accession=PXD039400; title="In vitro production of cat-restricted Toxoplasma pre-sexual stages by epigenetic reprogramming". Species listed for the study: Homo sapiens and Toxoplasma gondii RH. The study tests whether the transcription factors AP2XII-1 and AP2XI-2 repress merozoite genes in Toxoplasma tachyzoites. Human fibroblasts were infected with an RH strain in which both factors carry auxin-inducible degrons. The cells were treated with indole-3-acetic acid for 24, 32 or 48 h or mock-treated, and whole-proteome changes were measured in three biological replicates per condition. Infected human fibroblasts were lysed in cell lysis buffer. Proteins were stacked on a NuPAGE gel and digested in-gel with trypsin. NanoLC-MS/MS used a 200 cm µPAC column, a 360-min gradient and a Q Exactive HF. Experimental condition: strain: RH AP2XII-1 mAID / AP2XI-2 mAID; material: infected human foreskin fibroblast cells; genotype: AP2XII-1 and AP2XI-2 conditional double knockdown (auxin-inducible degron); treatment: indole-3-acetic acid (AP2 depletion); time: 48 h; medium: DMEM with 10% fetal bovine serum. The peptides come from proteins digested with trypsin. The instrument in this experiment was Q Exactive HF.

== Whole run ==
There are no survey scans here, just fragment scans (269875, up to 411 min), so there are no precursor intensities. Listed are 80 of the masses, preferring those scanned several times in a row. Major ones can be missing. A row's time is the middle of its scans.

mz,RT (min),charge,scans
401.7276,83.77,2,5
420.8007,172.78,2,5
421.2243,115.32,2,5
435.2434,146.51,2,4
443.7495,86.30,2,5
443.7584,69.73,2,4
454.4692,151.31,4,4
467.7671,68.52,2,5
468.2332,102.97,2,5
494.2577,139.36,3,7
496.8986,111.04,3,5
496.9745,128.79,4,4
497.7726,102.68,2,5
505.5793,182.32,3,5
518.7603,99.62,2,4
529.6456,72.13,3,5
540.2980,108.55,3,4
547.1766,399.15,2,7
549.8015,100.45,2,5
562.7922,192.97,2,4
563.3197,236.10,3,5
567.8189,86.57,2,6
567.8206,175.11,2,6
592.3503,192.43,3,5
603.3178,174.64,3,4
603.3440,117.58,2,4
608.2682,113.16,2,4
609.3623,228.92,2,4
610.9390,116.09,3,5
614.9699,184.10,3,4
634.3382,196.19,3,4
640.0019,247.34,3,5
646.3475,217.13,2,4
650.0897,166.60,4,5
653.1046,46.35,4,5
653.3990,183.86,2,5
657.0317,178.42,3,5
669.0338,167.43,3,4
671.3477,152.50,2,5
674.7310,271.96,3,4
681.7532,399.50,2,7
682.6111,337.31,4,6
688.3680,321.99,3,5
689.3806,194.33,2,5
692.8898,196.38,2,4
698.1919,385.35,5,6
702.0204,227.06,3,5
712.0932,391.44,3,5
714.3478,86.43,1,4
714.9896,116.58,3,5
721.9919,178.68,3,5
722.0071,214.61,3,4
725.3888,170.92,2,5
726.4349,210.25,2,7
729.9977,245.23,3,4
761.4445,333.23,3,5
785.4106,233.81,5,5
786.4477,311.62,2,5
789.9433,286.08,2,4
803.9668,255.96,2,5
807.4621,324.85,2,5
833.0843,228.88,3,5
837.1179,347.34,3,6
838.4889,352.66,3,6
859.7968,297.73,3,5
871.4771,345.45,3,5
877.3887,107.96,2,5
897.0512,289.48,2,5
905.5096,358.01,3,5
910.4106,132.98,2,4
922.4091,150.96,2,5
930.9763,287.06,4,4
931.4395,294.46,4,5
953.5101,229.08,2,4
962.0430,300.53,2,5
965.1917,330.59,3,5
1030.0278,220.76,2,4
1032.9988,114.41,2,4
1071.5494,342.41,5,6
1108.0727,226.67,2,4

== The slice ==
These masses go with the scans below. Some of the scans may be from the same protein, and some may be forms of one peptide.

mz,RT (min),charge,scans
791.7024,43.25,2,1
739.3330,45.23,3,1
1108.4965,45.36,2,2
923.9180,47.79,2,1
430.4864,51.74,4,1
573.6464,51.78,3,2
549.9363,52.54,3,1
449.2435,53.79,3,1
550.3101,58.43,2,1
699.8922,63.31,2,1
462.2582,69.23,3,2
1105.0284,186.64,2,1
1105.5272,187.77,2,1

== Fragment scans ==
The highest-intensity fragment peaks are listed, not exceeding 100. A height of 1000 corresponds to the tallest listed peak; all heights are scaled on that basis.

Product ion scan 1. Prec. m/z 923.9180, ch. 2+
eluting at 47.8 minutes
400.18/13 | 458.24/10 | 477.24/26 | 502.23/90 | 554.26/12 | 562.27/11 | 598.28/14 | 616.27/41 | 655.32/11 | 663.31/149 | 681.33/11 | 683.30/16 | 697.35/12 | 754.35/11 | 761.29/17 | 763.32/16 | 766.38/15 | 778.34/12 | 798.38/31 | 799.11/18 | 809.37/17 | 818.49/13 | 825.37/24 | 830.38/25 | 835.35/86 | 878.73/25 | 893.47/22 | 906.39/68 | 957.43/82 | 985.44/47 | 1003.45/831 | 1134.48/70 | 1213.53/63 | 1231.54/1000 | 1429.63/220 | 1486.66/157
Potential peptides:
1. TTSAGPTPMPAGDGESQSR (high)
Source protein: Uncharacterized protein (TGRH88_008030, A0A7J6KD13, Toxoplasma gondii)
Ion assignments: y4 = 477.24; y6 = 663.31; y7 = 778.34; y8 = 835.35; y9 = 906.39; y10 = 1003.45; y10^2 = 502.23; y11 = 1134.48; y12 = 1231.54; y12^2 = 616.27; y14 = 1429.63; y15 = 1486.66; y10-H2O = 985.44; y12-H2O = 1213.53; b5-H2O = 400.18; b7-H2O = 598.28

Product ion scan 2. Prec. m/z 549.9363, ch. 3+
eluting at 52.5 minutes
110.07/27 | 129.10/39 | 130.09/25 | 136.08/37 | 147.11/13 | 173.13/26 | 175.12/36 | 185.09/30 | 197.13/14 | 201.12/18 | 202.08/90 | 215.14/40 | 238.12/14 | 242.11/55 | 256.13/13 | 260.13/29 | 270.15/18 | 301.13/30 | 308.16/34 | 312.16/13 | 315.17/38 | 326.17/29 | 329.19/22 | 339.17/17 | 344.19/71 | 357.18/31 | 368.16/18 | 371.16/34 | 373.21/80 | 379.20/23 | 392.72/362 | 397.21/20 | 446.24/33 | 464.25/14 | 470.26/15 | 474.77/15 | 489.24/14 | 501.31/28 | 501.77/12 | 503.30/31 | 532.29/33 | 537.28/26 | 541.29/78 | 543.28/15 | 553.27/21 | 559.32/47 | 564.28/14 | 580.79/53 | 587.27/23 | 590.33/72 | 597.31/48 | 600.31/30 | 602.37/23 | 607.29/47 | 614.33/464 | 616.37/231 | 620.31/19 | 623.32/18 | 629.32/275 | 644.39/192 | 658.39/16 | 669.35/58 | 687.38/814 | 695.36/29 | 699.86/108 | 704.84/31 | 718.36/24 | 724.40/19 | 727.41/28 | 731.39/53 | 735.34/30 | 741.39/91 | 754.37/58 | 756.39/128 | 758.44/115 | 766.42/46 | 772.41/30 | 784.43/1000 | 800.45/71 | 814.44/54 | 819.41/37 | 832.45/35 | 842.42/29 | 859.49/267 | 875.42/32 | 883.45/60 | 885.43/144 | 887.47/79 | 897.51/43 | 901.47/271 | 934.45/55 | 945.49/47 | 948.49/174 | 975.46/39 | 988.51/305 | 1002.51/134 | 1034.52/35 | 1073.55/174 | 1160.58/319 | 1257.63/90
Potential peptides:
1. TTGMPSADSLGEKPEK (high)
Source protein: Uncharacterized protein (TGRH88_008030, A0A7J6KD13, Toxoplasma gondii)
Ion assignments: y1 = 147.11; y3 = 373.21; y4 = 501.31; y6^2 = 344.19; y7 = 800.45; y8 = 887.47; y9 = 1002.51; y9^2 = 501.77; y10 = 1073.55; y10^2 = 537.28; y11 = 1160.58; y11^2 = 580.79; y12 = 1257.63; y12^2 = 629.32; b3 = 260.13; y1-H2O = 129.10; y1-NH3 = 130.09; y6-H2O = 669.35; y12-H2O^2 = 620.31; b2-H2O = 185.09; b3-H2O = 242.11
Likely co-fragmented peptide: SNLPPSSIAGR (2+, m/z 549.80): y1 = 175.12; b2 = 202.08; b3 = 315.17; y5 = 503.30; y6 = 590.33; y7 = 687.38; y8 = 784.43; y9 = 897.51

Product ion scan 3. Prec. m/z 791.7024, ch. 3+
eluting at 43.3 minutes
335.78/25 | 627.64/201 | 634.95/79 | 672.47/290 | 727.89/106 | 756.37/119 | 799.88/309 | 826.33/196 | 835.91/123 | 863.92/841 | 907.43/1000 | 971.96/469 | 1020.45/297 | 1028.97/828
Potential peptides:
1. DSINESGASGGSAGTGSNSPGGPPRR isolated at M+1 (low)
Source protein: Uncharacterized protein (TGRH88_008030, A0A7J6KD13, Toxoplasma gondii), if the peptide is right
Ion assignments: y17^2 = 756.37; y18^2 = 799.88; y20^2 = 863.92; y21^2 = 907.43; y22^2 = 971.96; y23^2 = 1028.97; y23-NH3^2 = 1020.45

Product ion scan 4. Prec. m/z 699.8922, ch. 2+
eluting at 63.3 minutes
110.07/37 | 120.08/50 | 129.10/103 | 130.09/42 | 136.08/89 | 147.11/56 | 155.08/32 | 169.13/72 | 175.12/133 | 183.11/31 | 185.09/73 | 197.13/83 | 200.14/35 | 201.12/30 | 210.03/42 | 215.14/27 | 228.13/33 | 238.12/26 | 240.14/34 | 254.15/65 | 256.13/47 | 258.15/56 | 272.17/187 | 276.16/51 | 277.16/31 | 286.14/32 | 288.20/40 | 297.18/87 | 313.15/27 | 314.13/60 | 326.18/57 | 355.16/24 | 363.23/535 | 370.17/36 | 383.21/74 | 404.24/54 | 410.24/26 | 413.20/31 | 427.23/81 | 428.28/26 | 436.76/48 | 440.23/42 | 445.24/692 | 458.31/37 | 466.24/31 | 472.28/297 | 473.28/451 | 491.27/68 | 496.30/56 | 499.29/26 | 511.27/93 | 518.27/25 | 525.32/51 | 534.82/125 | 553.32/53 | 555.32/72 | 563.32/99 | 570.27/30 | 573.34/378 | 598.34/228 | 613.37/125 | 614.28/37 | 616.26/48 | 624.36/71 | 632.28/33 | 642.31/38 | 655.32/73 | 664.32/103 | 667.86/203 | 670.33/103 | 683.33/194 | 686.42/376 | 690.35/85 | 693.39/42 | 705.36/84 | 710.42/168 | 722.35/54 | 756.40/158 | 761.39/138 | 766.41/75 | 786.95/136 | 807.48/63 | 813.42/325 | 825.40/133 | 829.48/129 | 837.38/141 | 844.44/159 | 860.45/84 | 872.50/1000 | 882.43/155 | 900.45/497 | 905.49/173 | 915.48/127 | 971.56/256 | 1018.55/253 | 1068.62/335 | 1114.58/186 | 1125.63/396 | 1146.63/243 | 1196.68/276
Potential peptides:
1. TTAGPVWLKPGSGK (high)
Source protein: Uncharacterized protein (TGRH88_008030, A0A7J6KD13, Toxoplasma gondii)
Ion assignments: y1 = 147.11; y5 = 445.24; y6 = 573.34; y7 = 686.42; y8 = 872.50; y8^2 = 436.76; y9 = 971.56; y10 = 1068.62; y10^2 = 534.82; y11 = 1125.63; y11^2 = 563.32; y12 = 1196.68; y1-H2O = 129.10; y1-NH3 = 130.09; y5-H2O = 427.23; y6-H2O = 555.32; b2-H2O = 185.09; b3-H2O = 256.13; b4-H2O = 313.15; int(GPV) = 254.15; int(PVW) = 383.21; int(GPVW) = 440.23; int(PVWL) = 496.30; int(WLKP) = 525.32

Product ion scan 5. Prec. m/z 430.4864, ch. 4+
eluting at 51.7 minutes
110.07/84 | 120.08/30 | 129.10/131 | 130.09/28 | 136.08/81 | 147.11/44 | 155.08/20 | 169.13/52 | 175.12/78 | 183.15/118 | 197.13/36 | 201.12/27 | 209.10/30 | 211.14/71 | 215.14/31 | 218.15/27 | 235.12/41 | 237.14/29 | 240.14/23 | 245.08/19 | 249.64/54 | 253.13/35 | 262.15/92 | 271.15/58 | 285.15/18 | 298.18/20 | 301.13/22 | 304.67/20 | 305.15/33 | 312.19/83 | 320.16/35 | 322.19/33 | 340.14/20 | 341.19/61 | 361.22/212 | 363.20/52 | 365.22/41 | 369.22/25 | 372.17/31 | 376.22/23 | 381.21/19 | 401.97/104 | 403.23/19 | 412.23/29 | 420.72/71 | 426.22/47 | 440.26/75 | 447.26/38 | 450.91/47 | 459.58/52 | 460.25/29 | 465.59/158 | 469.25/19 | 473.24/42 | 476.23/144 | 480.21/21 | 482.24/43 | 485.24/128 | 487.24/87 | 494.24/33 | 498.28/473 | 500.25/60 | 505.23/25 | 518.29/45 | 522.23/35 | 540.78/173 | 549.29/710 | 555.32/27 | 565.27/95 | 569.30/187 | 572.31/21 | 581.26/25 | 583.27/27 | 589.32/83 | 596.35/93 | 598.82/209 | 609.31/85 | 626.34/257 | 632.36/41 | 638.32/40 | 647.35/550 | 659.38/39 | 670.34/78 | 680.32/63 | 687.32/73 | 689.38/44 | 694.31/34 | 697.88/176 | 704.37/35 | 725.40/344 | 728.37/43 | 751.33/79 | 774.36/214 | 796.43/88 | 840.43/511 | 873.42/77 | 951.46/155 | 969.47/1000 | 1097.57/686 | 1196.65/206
Potential peptides:
1. GGPITPVKEDVQHVSR (high)
Source protein: Uncharacterized protein (TGRH88_008030, A0A7J6KD13, Toxoplasma gondii)
Ion assignments: y1 = 175.12; y2 = 262.15; y3 = 361.22; y4 = 498.28; y4^2 = 249.64; y5 = 626.34; y6 = 725.40; y6^2 = 363.20; y7 = 840.43; y7^2 = 420.72; y8 = 969.47; y8^2 = 485.24; y9 = 1097.57; y9^2 = 549.29; y10 = 1196.65; y10^2 = 598.82; y11^2 = 647.35; y12^2 = 697.88; y12^3 = 465.59; y14^4 = 401.97; y5-NH3 = 609.31; y5-H2O^2 = 304.67; y8-H2O = 951.46; y8-H2O^2 = 476.23; y9-NH3^2 = 540.78; parent-NH3^4 = 426.22; int(GP) = 155.08; int(PV-CO) = 169.13; int(PI-CO) = 183.15; int(PV) = 197.13; int(PI) = 211.14; int(IT) = 215.14; int(HV) = 237.14; int(ED) = 245.08; int(TPV) = 298.18; int(PIT) = 312.19; int(PVKED) = 569.30; imm H = 110.07

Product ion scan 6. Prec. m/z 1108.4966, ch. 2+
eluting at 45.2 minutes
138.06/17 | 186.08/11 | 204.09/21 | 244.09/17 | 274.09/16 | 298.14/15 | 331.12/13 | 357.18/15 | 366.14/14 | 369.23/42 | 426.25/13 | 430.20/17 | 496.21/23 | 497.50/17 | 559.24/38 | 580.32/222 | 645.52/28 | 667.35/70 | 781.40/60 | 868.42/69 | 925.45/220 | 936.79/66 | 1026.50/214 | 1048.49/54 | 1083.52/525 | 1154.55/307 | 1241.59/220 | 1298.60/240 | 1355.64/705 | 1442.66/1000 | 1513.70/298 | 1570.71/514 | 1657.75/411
Potential peptides:
1. DSINESGASGGSAGTGSNSPGGPPR (high)
Source protein: Uncharacterized protein (TGRH88_008030, A0A7J6KD13, Toxoplasma gondii)
Ion assignments: y3 = 369.23; y4 = 426.25; y6 = 580.32; y7 = 667.35; y8 = 781.40; y9 = 868.42; y10 = 925.45; y11 = 1026.50; y12 = 1083.52; y13 = 1154.55; y14 = 1241.59; y15 = 1298.60; y16 = 1355.64; y17 = 1442.66; y18 = 1513.70; y19 = 1570.71; y20 = 1657.75; b4 = 430.20; b5 = 559.24; b3-H2O = 298.14; int(NE) = 244.09; int(NES) = 331.12; int(INE) = 357.18

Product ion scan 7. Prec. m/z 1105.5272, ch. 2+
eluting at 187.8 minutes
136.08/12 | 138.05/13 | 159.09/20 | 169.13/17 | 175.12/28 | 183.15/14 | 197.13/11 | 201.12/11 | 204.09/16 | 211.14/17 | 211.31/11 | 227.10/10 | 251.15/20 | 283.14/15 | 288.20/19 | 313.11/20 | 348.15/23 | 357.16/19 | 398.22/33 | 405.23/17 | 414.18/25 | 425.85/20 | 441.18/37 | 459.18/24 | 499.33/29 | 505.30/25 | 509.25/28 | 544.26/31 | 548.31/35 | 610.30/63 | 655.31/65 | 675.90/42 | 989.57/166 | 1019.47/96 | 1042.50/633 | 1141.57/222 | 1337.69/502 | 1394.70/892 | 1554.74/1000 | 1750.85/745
Potential peptides:
1. AGSDQPVC[Carbamidomethyl]GPVVSQFEQTFR isolated at M+1 (fairly high)
Source protein: Uncharacterized protein (TGRH88_008030, A0A7J6KD13, Toxoplasma gondii)
Ion assignments: y1 = 175.12; y8 = 1042.50; y9 = 1141.57; y11 = 1337.69; y12 = 1394.70; y13 = 1554.74; y15 = 1750.85; b5 = 459.18; b7 = 655.31; b4-H2O = 313.11; b5-H2O = 441.18; int(PV-CO) = 169.13; int(PV) = 197.13; int(PVC[Carbamidomethyl]G) = 414.18; int(PVC[Carbamidomethyl]GPV) = 610.30

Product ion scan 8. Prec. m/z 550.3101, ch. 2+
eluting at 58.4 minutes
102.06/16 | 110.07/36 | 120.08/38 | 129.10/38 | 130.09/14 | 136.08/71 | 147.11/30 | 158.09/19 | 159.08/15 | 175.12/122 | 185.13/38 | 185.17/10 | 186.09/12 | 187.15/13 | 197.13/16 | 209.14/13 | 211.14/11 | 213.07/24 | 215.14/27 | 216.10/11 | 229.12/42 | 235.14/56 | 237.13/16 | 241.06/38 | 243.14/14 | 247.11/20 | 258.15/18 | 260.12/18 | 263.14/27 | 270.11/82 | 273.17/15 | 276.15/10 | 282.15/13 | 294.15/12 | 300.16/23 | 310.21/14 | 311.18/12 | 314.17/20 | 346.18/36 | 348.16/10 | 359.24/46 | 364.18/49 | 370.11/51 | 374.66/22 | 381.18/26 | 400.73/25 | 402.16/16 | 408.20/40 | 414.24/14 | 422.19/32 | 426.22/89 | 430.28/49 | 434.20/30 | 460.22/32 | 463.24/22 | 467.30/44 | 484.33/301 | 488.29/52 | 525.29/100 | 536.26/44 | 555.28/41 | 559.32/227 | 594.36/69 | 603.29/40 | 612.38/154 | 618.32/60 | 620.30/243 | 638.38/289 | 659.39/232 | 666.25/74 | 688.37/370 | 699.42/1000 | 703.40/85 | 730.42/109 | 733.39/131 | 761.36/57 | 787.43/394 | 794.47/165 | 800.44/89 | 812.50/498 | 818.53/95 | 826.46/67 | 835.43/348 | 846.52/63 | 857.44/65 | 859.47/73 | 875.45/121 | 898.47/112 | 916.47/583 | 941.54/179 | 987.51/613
Potential peptides:
1. ASELSQPLVR (high)
Source protein: Uncharacterized protein (TGRH88_008030, A0A7J6KD13, Toxoplasma gondii)
Ion assignments: y1 = 175.12; y4 = 484.33; y5 = 612.38; y6 = 699.42; y7 = 812.50; y8 = 941.54; b2 = 159.08; y1-NH3 = 158.09; y4-NH3 = 467.30; b3-H2O = 270.11; int(PLV) = 310.21; imm E = 102.06
Likely co-fragmented peptide: QGFPM[Oxidation]M[Oxidation]QGVLVNHR (3+, m/z 549.27): b2 = 186.09; y3 = 426.22; y4 = 525.29; y5 = 638.38; y7 = 794.47

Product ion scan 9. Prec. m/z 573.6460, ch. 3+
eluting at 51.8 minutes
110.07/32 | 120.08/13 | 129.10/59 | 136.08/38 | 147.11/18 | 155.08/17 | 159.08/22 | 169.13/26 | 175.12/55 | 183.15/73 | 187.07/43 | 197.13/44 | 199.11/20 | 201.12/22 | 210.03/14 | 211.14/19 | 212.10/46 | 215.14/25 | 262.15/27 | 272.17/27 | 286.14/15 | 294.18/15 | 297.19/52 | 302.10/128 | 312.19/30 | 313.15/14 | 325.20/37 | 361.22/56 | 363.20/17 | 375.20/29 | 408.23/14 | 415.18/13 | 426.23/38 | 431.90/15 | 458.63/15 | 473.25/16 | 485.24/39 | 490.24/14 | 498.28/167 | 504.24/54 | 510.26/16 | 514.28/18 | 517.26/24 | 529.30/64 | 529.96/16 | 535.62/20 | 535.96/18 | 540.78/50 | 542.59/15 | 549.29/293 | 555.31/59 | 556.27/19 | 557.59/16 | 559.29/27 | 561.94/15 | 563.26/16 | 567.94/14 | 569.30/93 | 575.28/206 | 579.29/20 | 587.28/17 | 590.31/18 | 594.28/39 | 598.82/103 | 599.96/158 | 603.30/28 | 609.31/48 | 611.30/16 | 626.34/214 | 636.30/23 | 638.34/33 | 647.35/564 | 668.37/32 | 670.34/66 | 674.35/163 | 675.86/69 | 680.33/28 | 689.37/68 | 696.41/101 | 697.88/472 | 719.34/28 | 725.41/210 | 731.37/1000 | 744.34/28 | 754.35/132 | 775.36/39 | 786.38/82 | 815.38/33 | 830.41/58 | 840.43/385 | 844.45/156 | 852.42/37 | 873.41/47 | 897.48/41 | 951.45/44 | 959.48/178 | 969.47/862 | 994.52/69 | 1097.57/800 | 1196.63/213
The same neutral mass as scan 5, in a different charge state and at about the same time. Shared peaks include that scan's y8, y8^2, y9, y9^2, y10, y10^2, y11^2 and y12^2.
Potential peptides:
1. GGPITPVKEDVQHVSR (high)
Source protein: Uncharacterized protein (TGRH88_008030, A0A7J6KD13, Toxoplasma gondii)
Ion assignments: y1 = 175.12; y2 = 262.15; y3 = 361.22; y4 = 498.28; y5 = 626.34; y6 = 725.41; y6^2 = 363.20; y7 = 840.43; y8 = 969.47; y8^2 = 485.24; y9 = 1097.57; y9^2 = 549.29; y10 = 1196.63; y10^2 = 598.82; y11^2 = 647.35; y12^2 = 697.88; b3 = 212.10; b5 = 426.23; b10 = 994.52; y5-NH3 = 609.31; y8-H2O = 951.45; y9-NH3^2 = 540.78; y10-NH3^2 = 590.31; y11-H2O^2 = 638.34; y12-NH3^2 = 689.37; b5-H2O = 408.23; int(GP) = 155.08; int(PV-CO) = 169.13; int(PI-CO) = 183.15; int(PV) = 197.13; int(TP) = 199.11; int(PI) = 211.14; int(IT) = 215.14; int(PIT-H2O) = 294.18; int(PIT) = 312.19; int(PVKED) = 569.30; imm H = 110.07

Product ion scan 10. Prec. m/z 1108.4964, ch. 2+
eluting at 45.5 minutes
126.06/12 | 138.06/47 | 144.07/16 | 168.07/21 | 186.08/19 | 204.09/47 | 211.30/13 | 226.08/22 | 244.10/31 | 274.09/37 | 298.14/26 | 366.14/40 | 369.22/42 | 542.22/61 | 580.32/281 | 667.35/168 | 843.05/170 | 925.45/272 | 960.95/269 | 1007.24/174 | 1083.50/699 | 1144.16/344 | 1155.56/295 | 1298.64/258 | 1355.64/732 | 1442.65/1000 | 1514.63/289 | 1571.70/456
The same precursor as scan 6 and at about the same time. Recurring here: scan 6's y3, y6, y7, y10, y12, y16 and y17.
Potential peptides:
1. DSINESGASGGSAGTGSNSPGGPPR (fairly high)
Source protein: Uncharacterized protein (TGRH88_008030, A0A7J6KD13, Toxoplasma gondii)
Ion assignments: y3 = 369.22; y6 = 580.32; y7 = 667.35; y10 = 925.45; y12 = 1083.50; y16 = 1355.64; y17 = 1442.65; b3-H2O = 298.14; b5-NH3 = 542.22

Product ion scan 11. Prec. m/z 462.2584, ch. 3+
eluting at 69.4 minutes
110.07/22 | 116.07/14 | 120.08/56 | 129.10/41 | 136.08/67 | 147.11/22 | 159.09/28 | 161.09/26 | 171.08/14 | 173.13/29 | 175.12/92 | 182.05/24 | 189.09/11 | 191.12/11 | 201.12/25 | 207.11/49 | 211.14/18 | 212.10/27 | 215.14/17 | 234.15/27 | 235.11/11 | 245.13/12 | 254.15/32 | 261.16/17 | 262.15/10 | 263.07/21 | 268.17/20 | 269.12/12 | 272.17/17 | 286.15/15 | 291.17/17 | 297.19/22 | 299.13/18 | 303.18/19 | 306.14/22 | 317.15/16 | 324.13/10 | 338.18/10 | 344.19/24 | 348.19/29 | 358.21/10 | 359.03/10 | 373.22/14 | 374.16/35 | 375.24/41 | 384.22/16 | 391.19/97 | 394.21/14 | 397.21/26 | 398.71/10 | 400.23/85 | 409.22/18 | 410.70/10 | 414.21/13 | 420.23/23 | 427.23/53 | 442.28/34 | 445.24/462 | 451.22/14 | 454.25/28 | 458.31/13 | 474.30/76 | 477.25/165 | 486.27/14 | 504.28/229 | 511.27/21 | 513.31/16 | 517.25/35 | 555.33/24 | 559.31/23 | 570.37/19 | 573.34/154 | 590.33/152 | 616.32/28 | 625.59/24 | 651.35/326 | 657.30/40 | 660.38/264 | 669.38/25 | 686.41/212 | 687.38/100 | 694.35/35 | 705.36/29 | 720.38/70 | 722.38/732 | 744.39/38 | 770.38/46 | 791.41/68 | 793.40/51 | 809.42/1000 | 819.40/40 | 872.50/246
Potential peptides:
1. TSGGPLWLKPGSGK (high)
Source protein: Uncharacterized protein (TGRH88_008030, A0A7J6KD13, Toxoplasma gondii)
Ion assignments: y1 = 147.11; y3 = 291.17; y4 = 348.19; y5 = 445.24; y6 = 573.34; y8 = 872.50; b2 = 189.09; y1-H2O = 129.10; y5-H2O = 427.23; y12-NH3^2 = 590.33; b2-H2O = 171.08; a2 = 161.09; int(GGP) = 212.10; int(GPL) = 268.17; int(SGGP) = 299.13; int(GPLW) = 454.25; imm W = 159.09
Likely co-fragmented peptide: LSAFLSER (2+, m/z 461.75): y1 = 175.12; b2 = 201.12; y3 = 391.19; y4 = 504.28; y5 = 651.35; y6 = 722.38; y7 = 809.42

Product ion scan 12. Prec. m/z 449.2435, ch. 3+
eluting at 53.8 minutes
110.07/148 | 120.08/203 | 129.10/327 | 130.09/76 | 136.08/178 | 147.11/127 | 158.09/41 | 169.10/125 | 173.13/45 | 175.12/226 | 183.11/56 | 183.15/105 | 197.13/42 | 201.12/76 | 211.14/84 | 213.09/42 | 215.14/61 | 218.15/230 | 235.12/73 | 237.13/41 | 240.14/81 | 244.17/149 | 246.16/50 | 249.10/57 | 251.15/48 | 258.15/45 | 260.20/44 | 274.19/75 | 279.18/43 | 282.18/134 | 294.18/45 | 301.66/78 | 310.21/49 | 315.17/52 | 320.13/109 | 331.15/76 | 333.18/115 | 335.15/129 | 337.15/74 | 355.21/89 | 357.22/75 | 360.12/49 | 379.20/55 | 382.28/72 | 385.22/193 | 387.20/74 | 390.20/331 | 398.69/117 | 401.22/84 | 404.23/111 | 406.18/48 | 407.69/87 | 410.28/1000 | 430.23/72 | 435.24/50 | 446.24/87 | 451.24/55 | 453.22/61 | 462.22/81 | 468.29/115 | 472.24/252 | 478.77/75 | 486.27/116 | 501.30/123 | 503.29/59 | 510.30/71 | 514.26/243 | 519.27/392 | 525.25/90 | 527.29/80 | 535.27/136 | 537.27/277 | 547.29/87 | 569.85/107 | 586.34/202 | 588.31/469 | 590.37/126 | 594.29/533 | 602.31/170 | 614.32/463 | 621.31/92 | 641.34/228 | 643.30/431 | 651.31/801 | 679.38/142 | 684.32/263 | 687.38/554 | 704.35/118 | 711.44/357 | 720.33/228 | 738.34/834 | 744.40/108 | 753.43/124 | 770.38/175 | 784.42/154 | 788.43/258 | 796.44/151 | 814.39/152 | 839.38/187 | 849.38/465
Potential peptides:
1. KPAIPTSGGFGDAK (high)
Source protein: Uncharacterized protein (TGRH88_008030, A0A7J6KD13, Toxoplasma gondii)
Ion assignments: y1 = 147.11; y2 = 218.15; y4 = 390.20; y5 = 537.27; y6 = 594.29; y7 = 651.31; y8 = 738.34; b4 = 410.28; b10^2 = 478.77; y1-H2O = 129.10; y1-NH3 = 130.09; y2-NH3 = 201.12; y3-H2O = 315.17; y8-H2O = 720.33; b3-H2O = 279.18; b4-NH3^2 = 197.13; b6-H2O = 590.37; a4 = 382.28; int(PAI) = 282.18; int(FGD) = 320.13; imm F = 120.08

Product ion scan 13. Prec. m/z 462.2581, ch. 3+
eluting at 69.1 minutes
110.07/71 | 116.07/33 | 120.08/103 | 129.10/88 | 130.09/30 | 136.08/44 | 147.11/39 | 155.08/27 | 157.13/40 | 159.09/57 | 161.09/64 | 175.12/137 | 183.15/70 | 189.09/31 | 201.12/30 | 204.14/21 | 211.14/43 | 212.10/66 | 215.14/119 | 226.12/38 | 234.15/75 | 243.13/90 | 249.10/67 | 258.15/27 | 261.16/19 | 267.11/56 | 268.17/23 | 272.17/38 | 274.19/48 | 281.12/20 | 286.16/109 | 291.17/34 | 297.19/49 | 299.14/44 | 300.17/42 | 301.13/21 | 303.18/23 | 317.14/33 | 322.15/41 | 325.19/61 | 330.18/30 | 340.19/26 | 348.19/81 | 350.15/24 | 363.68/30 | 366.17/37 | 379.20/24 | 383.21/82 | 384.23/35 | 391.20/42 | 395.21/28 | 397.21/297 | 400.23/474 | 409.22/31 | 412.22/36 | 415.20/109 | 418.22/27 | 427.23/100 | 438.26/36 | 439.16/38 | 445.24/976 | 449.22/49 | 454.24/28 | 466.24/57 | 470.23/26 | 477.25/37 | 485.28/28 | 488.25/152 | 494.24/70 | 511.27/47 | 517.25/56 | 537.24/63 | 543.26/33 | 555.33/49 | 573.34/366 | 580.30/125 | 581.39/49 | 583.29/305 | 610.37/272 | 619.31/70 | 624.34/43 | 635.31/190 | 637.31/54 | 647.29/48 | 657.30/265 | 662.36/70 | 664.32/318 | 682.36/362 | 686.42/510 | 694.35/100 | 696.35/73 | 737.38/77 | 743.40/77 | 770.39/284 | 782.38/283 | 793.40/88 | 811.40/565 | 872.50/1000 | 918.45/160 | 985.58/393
Same precursor as scan 11 and at about the same time. Recurring here: that scan's b2, y1, y3, y4, y5, y6 and y8.
Potential peptides:
1. TSGGPLWLKPGSGK (high)
Source protein: Uncharacterized protein (TGRH88_008030, A0A7J6KD13, Toxoplasma gondii)
Ion assignments: y1 = 147.11; y2 = 204.14; y3 = 291.17; y4 = 348.19; y5 = 445.24; y6 = 573.34; y7 = 686.42; y8 = 872.50; y9 = 985.58; b2 = 189.09; y1-H2O = 129.10; y1-NH3 = 130.09; y4-H2O = 330.18; y5-H2O = 427.23; y6-H2O = 555.33; a2 = 161.09; int(GGP) = 212.10; int(GPL) = 268.17; int(SGGP) = 299.14; int(GGPL) = 325.19; int(GPLW) = 454.24; imm W = 159.09
Likely co-fragmented peptide: IEVWYSK (2+, m/z 462.75): y2 = 234.15; b2 = 243.13; y3 = 397.21; y4 = 583.29; y5 = 682.36; y6 = 811.40

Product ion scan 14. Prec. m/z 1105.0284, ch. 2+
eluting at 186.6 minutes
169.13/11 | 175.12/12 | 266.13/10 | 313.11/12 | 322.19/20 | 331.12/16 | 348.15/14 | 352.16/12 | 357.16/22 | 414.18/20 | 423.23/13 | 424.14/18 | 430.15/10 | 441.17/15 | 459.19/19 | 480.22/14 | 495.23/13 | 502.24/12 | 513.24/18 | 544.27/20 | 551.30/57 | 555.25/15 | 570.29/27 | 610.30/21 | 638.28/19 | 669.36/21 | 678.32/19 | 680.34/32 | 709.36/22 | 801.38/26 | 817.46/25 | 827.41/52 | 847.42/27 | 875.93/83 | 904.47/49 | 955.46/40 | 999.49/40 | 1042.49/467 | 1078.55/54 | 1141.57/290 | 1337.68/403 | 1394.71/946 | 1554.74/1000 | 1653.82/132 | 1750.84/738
Potential peptides:
1. AGSDQPVC[Carbamidomethyl]GPVVSQFEQTFR (high)
Source protein: Uncharacterized protein (TGRH88_008030, A0A7J6KD13, Toxoplasma gondii)
Ion assignments: y1 = 175.12; y2 = 322.19; y3 = 423.23; y4 = 551.30; y5 = 680.34; y6 = 827.41; y7 = 955.46; y8 = 1042.49; y9 = 1141.57; y11 = 1337.68; y11^2 = 669.36; y12 = 1394.71; y13 = 1554.74; y14 = 1653.82; y15 = 1750.84; y15^2 = 875.93; b4 = 331.12; b5 = 459.19; b4-H2O = 313.11; b5-H2O = 441.17; b7-NH3 = 638.28; int(PVC[Carbamidomethyl]) = 357.16; int(PVC[Carbamidomethyl]G) = 414.18; int(PVC[Carbamidomethyl]GPV) = 610.30

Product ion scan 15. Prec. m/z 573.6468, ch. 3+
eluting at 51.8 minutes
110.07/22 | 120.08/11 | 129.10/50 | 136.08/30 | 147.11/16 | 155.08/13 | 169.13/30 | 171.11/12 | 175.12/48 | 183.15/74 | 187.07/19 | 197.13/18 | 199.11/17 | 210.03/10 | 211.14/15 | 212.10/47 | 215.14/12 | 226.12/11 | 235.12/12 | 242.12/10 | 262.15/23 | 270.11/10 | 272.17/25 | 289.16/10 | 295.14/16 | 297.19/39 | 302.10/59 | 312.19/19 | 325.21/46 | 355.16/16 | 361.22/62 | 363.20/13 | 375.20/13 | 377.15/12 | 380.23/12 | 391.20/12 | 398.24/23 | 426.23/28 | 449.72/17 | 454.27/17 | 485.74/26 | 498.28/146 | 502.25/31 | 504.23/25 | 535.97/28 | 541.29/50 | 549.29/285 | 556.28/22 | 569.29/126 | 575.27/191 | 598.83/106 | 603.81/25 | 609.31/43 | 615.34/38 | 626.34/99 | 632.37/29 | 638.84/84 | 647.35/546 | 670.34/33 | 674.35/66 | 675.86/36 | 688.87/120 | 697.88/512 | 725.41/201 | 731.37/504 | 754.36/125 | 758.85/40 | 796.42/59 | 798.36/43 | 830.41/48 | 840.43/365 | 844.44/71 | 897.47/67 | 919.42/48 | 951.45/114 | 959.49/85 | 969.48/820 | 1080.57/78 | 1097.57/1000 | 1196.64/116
The same neutral mass as scan 5, in a different charge state and at about the same time. Shared peaks include scan 5's y7, y8, y9, y9^2, y10, y10^2, y11^2 and y12^2.
Potential peptides:
1. GGPITPVKEDVQHVSR (high)
Source protein: Uncharacterized protein (TGRH88_008030, A0A7J6KD13, Toxoplasma gondii)
Ion assignments: y1 = 175.12; y2 = 262.15; y3 = 361.22; y4 = 498.28; y5 = 626.34; y6 = 725.41; y6^2 = 363.20; y7 = 840.43; y8 = 969.48; y9 = 1097.57; y9^2 = 549.29; y10 = 1196.64; y10^2 = 598.83; y11^2 = 647.35; y12^2 = 697.88; b3 = 212.10; b5 = 426.23; y5-NH3 = 609.31; y11-NH3^2 = 638.84; y12-H2O^2 = 688.87; a5 = 398.24; int(GP) = 155.08; int(PV-CO) = 169.13; int(TP-CO) = 171.11; int(PI-CO) = 183.15; int(PV) = 197.13; int(TP) = 199.11; int(PI) = 211.14; int(IT) = 215.14; int(PIT) = 312.19; int(PVKE) = 454.27; int(PVKED) = 569.29; imm H = 110.07

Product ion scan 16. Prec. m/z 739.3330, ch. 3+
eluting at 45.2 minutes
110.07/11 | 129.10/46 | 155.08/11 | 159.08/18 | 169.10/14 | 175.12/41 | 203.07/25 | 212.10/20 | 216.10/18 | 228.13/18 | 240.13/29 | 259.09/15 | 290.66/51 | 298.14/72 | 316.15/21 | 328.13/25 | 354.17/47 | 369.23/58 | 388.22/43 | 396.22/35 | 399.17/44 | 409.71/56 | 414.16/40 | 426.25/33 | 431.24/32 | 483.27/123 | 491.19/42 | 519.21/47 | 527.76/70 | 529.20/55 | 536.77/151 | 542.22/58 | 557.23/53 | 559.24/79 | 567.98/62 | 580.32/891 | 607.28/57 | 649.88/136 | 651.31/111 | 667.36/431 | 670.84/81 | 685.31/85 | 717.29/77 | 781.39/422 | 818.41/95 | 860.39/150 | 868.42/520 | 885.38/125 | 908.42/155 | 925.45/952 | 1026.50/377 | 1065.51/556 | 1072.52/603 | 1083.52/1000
The same neutral mass as scan 10, in a different charge state and at about the same time. The peaks in common include that scan's y3, y6, y7, y10 and y12.
Potential peptides:
1. DSINESGASGGSAGTGSNSPGGPPR (high)
Source protein: Uncharacterized protein (TGRH88_008030, A0A7J6KD13, Toxoplasma gondii)
Ion assignments: y1 = 175.12; y3 = 369.23; y4 = 426.25; y5 = 483.27; y6 = 580.32; y6^2 = 290.66; y7 = 667.36; y8 = 781.39; y9 = 868.42; y10 = 925.45; y11 = 1026.50; y12 = 1083.52; b2 = 203.07; b3 = 316.15; b5 = 559.24; y10-NH3 = 908.42; y12-H2O = 1065.51; b3-H2O = 298.14; b5-NH3 = 542.22; int(PG) = 155.08; int(AS) = 159.08; int(PGG) = 212.10; int(SGA) = 216.10; int(IN) = 228.13

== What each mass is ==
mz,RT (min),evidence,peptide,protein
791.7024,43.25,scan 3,DSINESGASGGSAGTGSNSPGGPPRR isolated at M+1 (uncertain),"Uncharacterized protein (A0A7J6KD13), if the peptide is right"
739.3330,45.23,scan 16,DSINESGASGGSAGTGSNSPGGPPR,Uncharacterized protein (A0A7J6KD13)
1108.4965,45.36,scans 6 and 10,DSINESGASGGSAGTGSNSPGGPPR,Uncharacterized protein (A0A7J6KD13)
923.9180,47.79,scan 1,TTSAGPTPMPAGDGESQSR,Uncharacterized protein (A0A7J6KD13)
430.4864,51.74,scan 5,GGPITPVKEDVQHVSR,Uncharacterized protein (A0A7J6KD13)
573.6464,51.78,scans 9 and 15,GGPITPVKEDVQHVSR,Uncharacterized protein (A0A7J6KD13)
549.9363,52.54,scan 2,TTGMPSADSLGEKPEK,Uncharacterized protein (A0A7J6KD13)
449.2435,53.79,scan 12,KPAIPTSGGFGDAK,Uncharacterized protein (A0A7J6KD13)
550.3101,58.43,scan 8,ASELSQPLVR,Uncharacterized protein (A0A7J6KD13)
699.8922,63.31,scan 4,TTAGPVWLKPGSGK,Uncharacterized protein (A0A7J6KD13)
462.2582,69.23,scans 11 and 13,TSGGPLWLKPGSGK,Uncharacterized protein (A0A7J6KD13)
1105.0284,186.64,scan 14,AGSDQPVC[Carbamidomethyl]GPVVSQFEQTFR,Uncharacterized protein (A0A7J6KD13)
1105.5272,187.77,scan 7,AGSDQPVC[Carbamidomethyl]GPVVSQFEQTFR isolated at M+1,Uncharacterized protein (A0A7J6KD13)

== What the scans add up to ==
- Scans 1, 2, 4, 5, 6, 7, 8, 9, 10, 11, 12, 13, 14, 15 and 16: 9 peptides of Uncharacterized protein (TGRH88_008030, A0A7J6KD13, Toxoplasma gondii). These scans cover residues 55-79, 202-215, 251-264, 325-338, 746-790, 795-810 and 900-919 of its 1796 residues. Scan 3 may belong here too.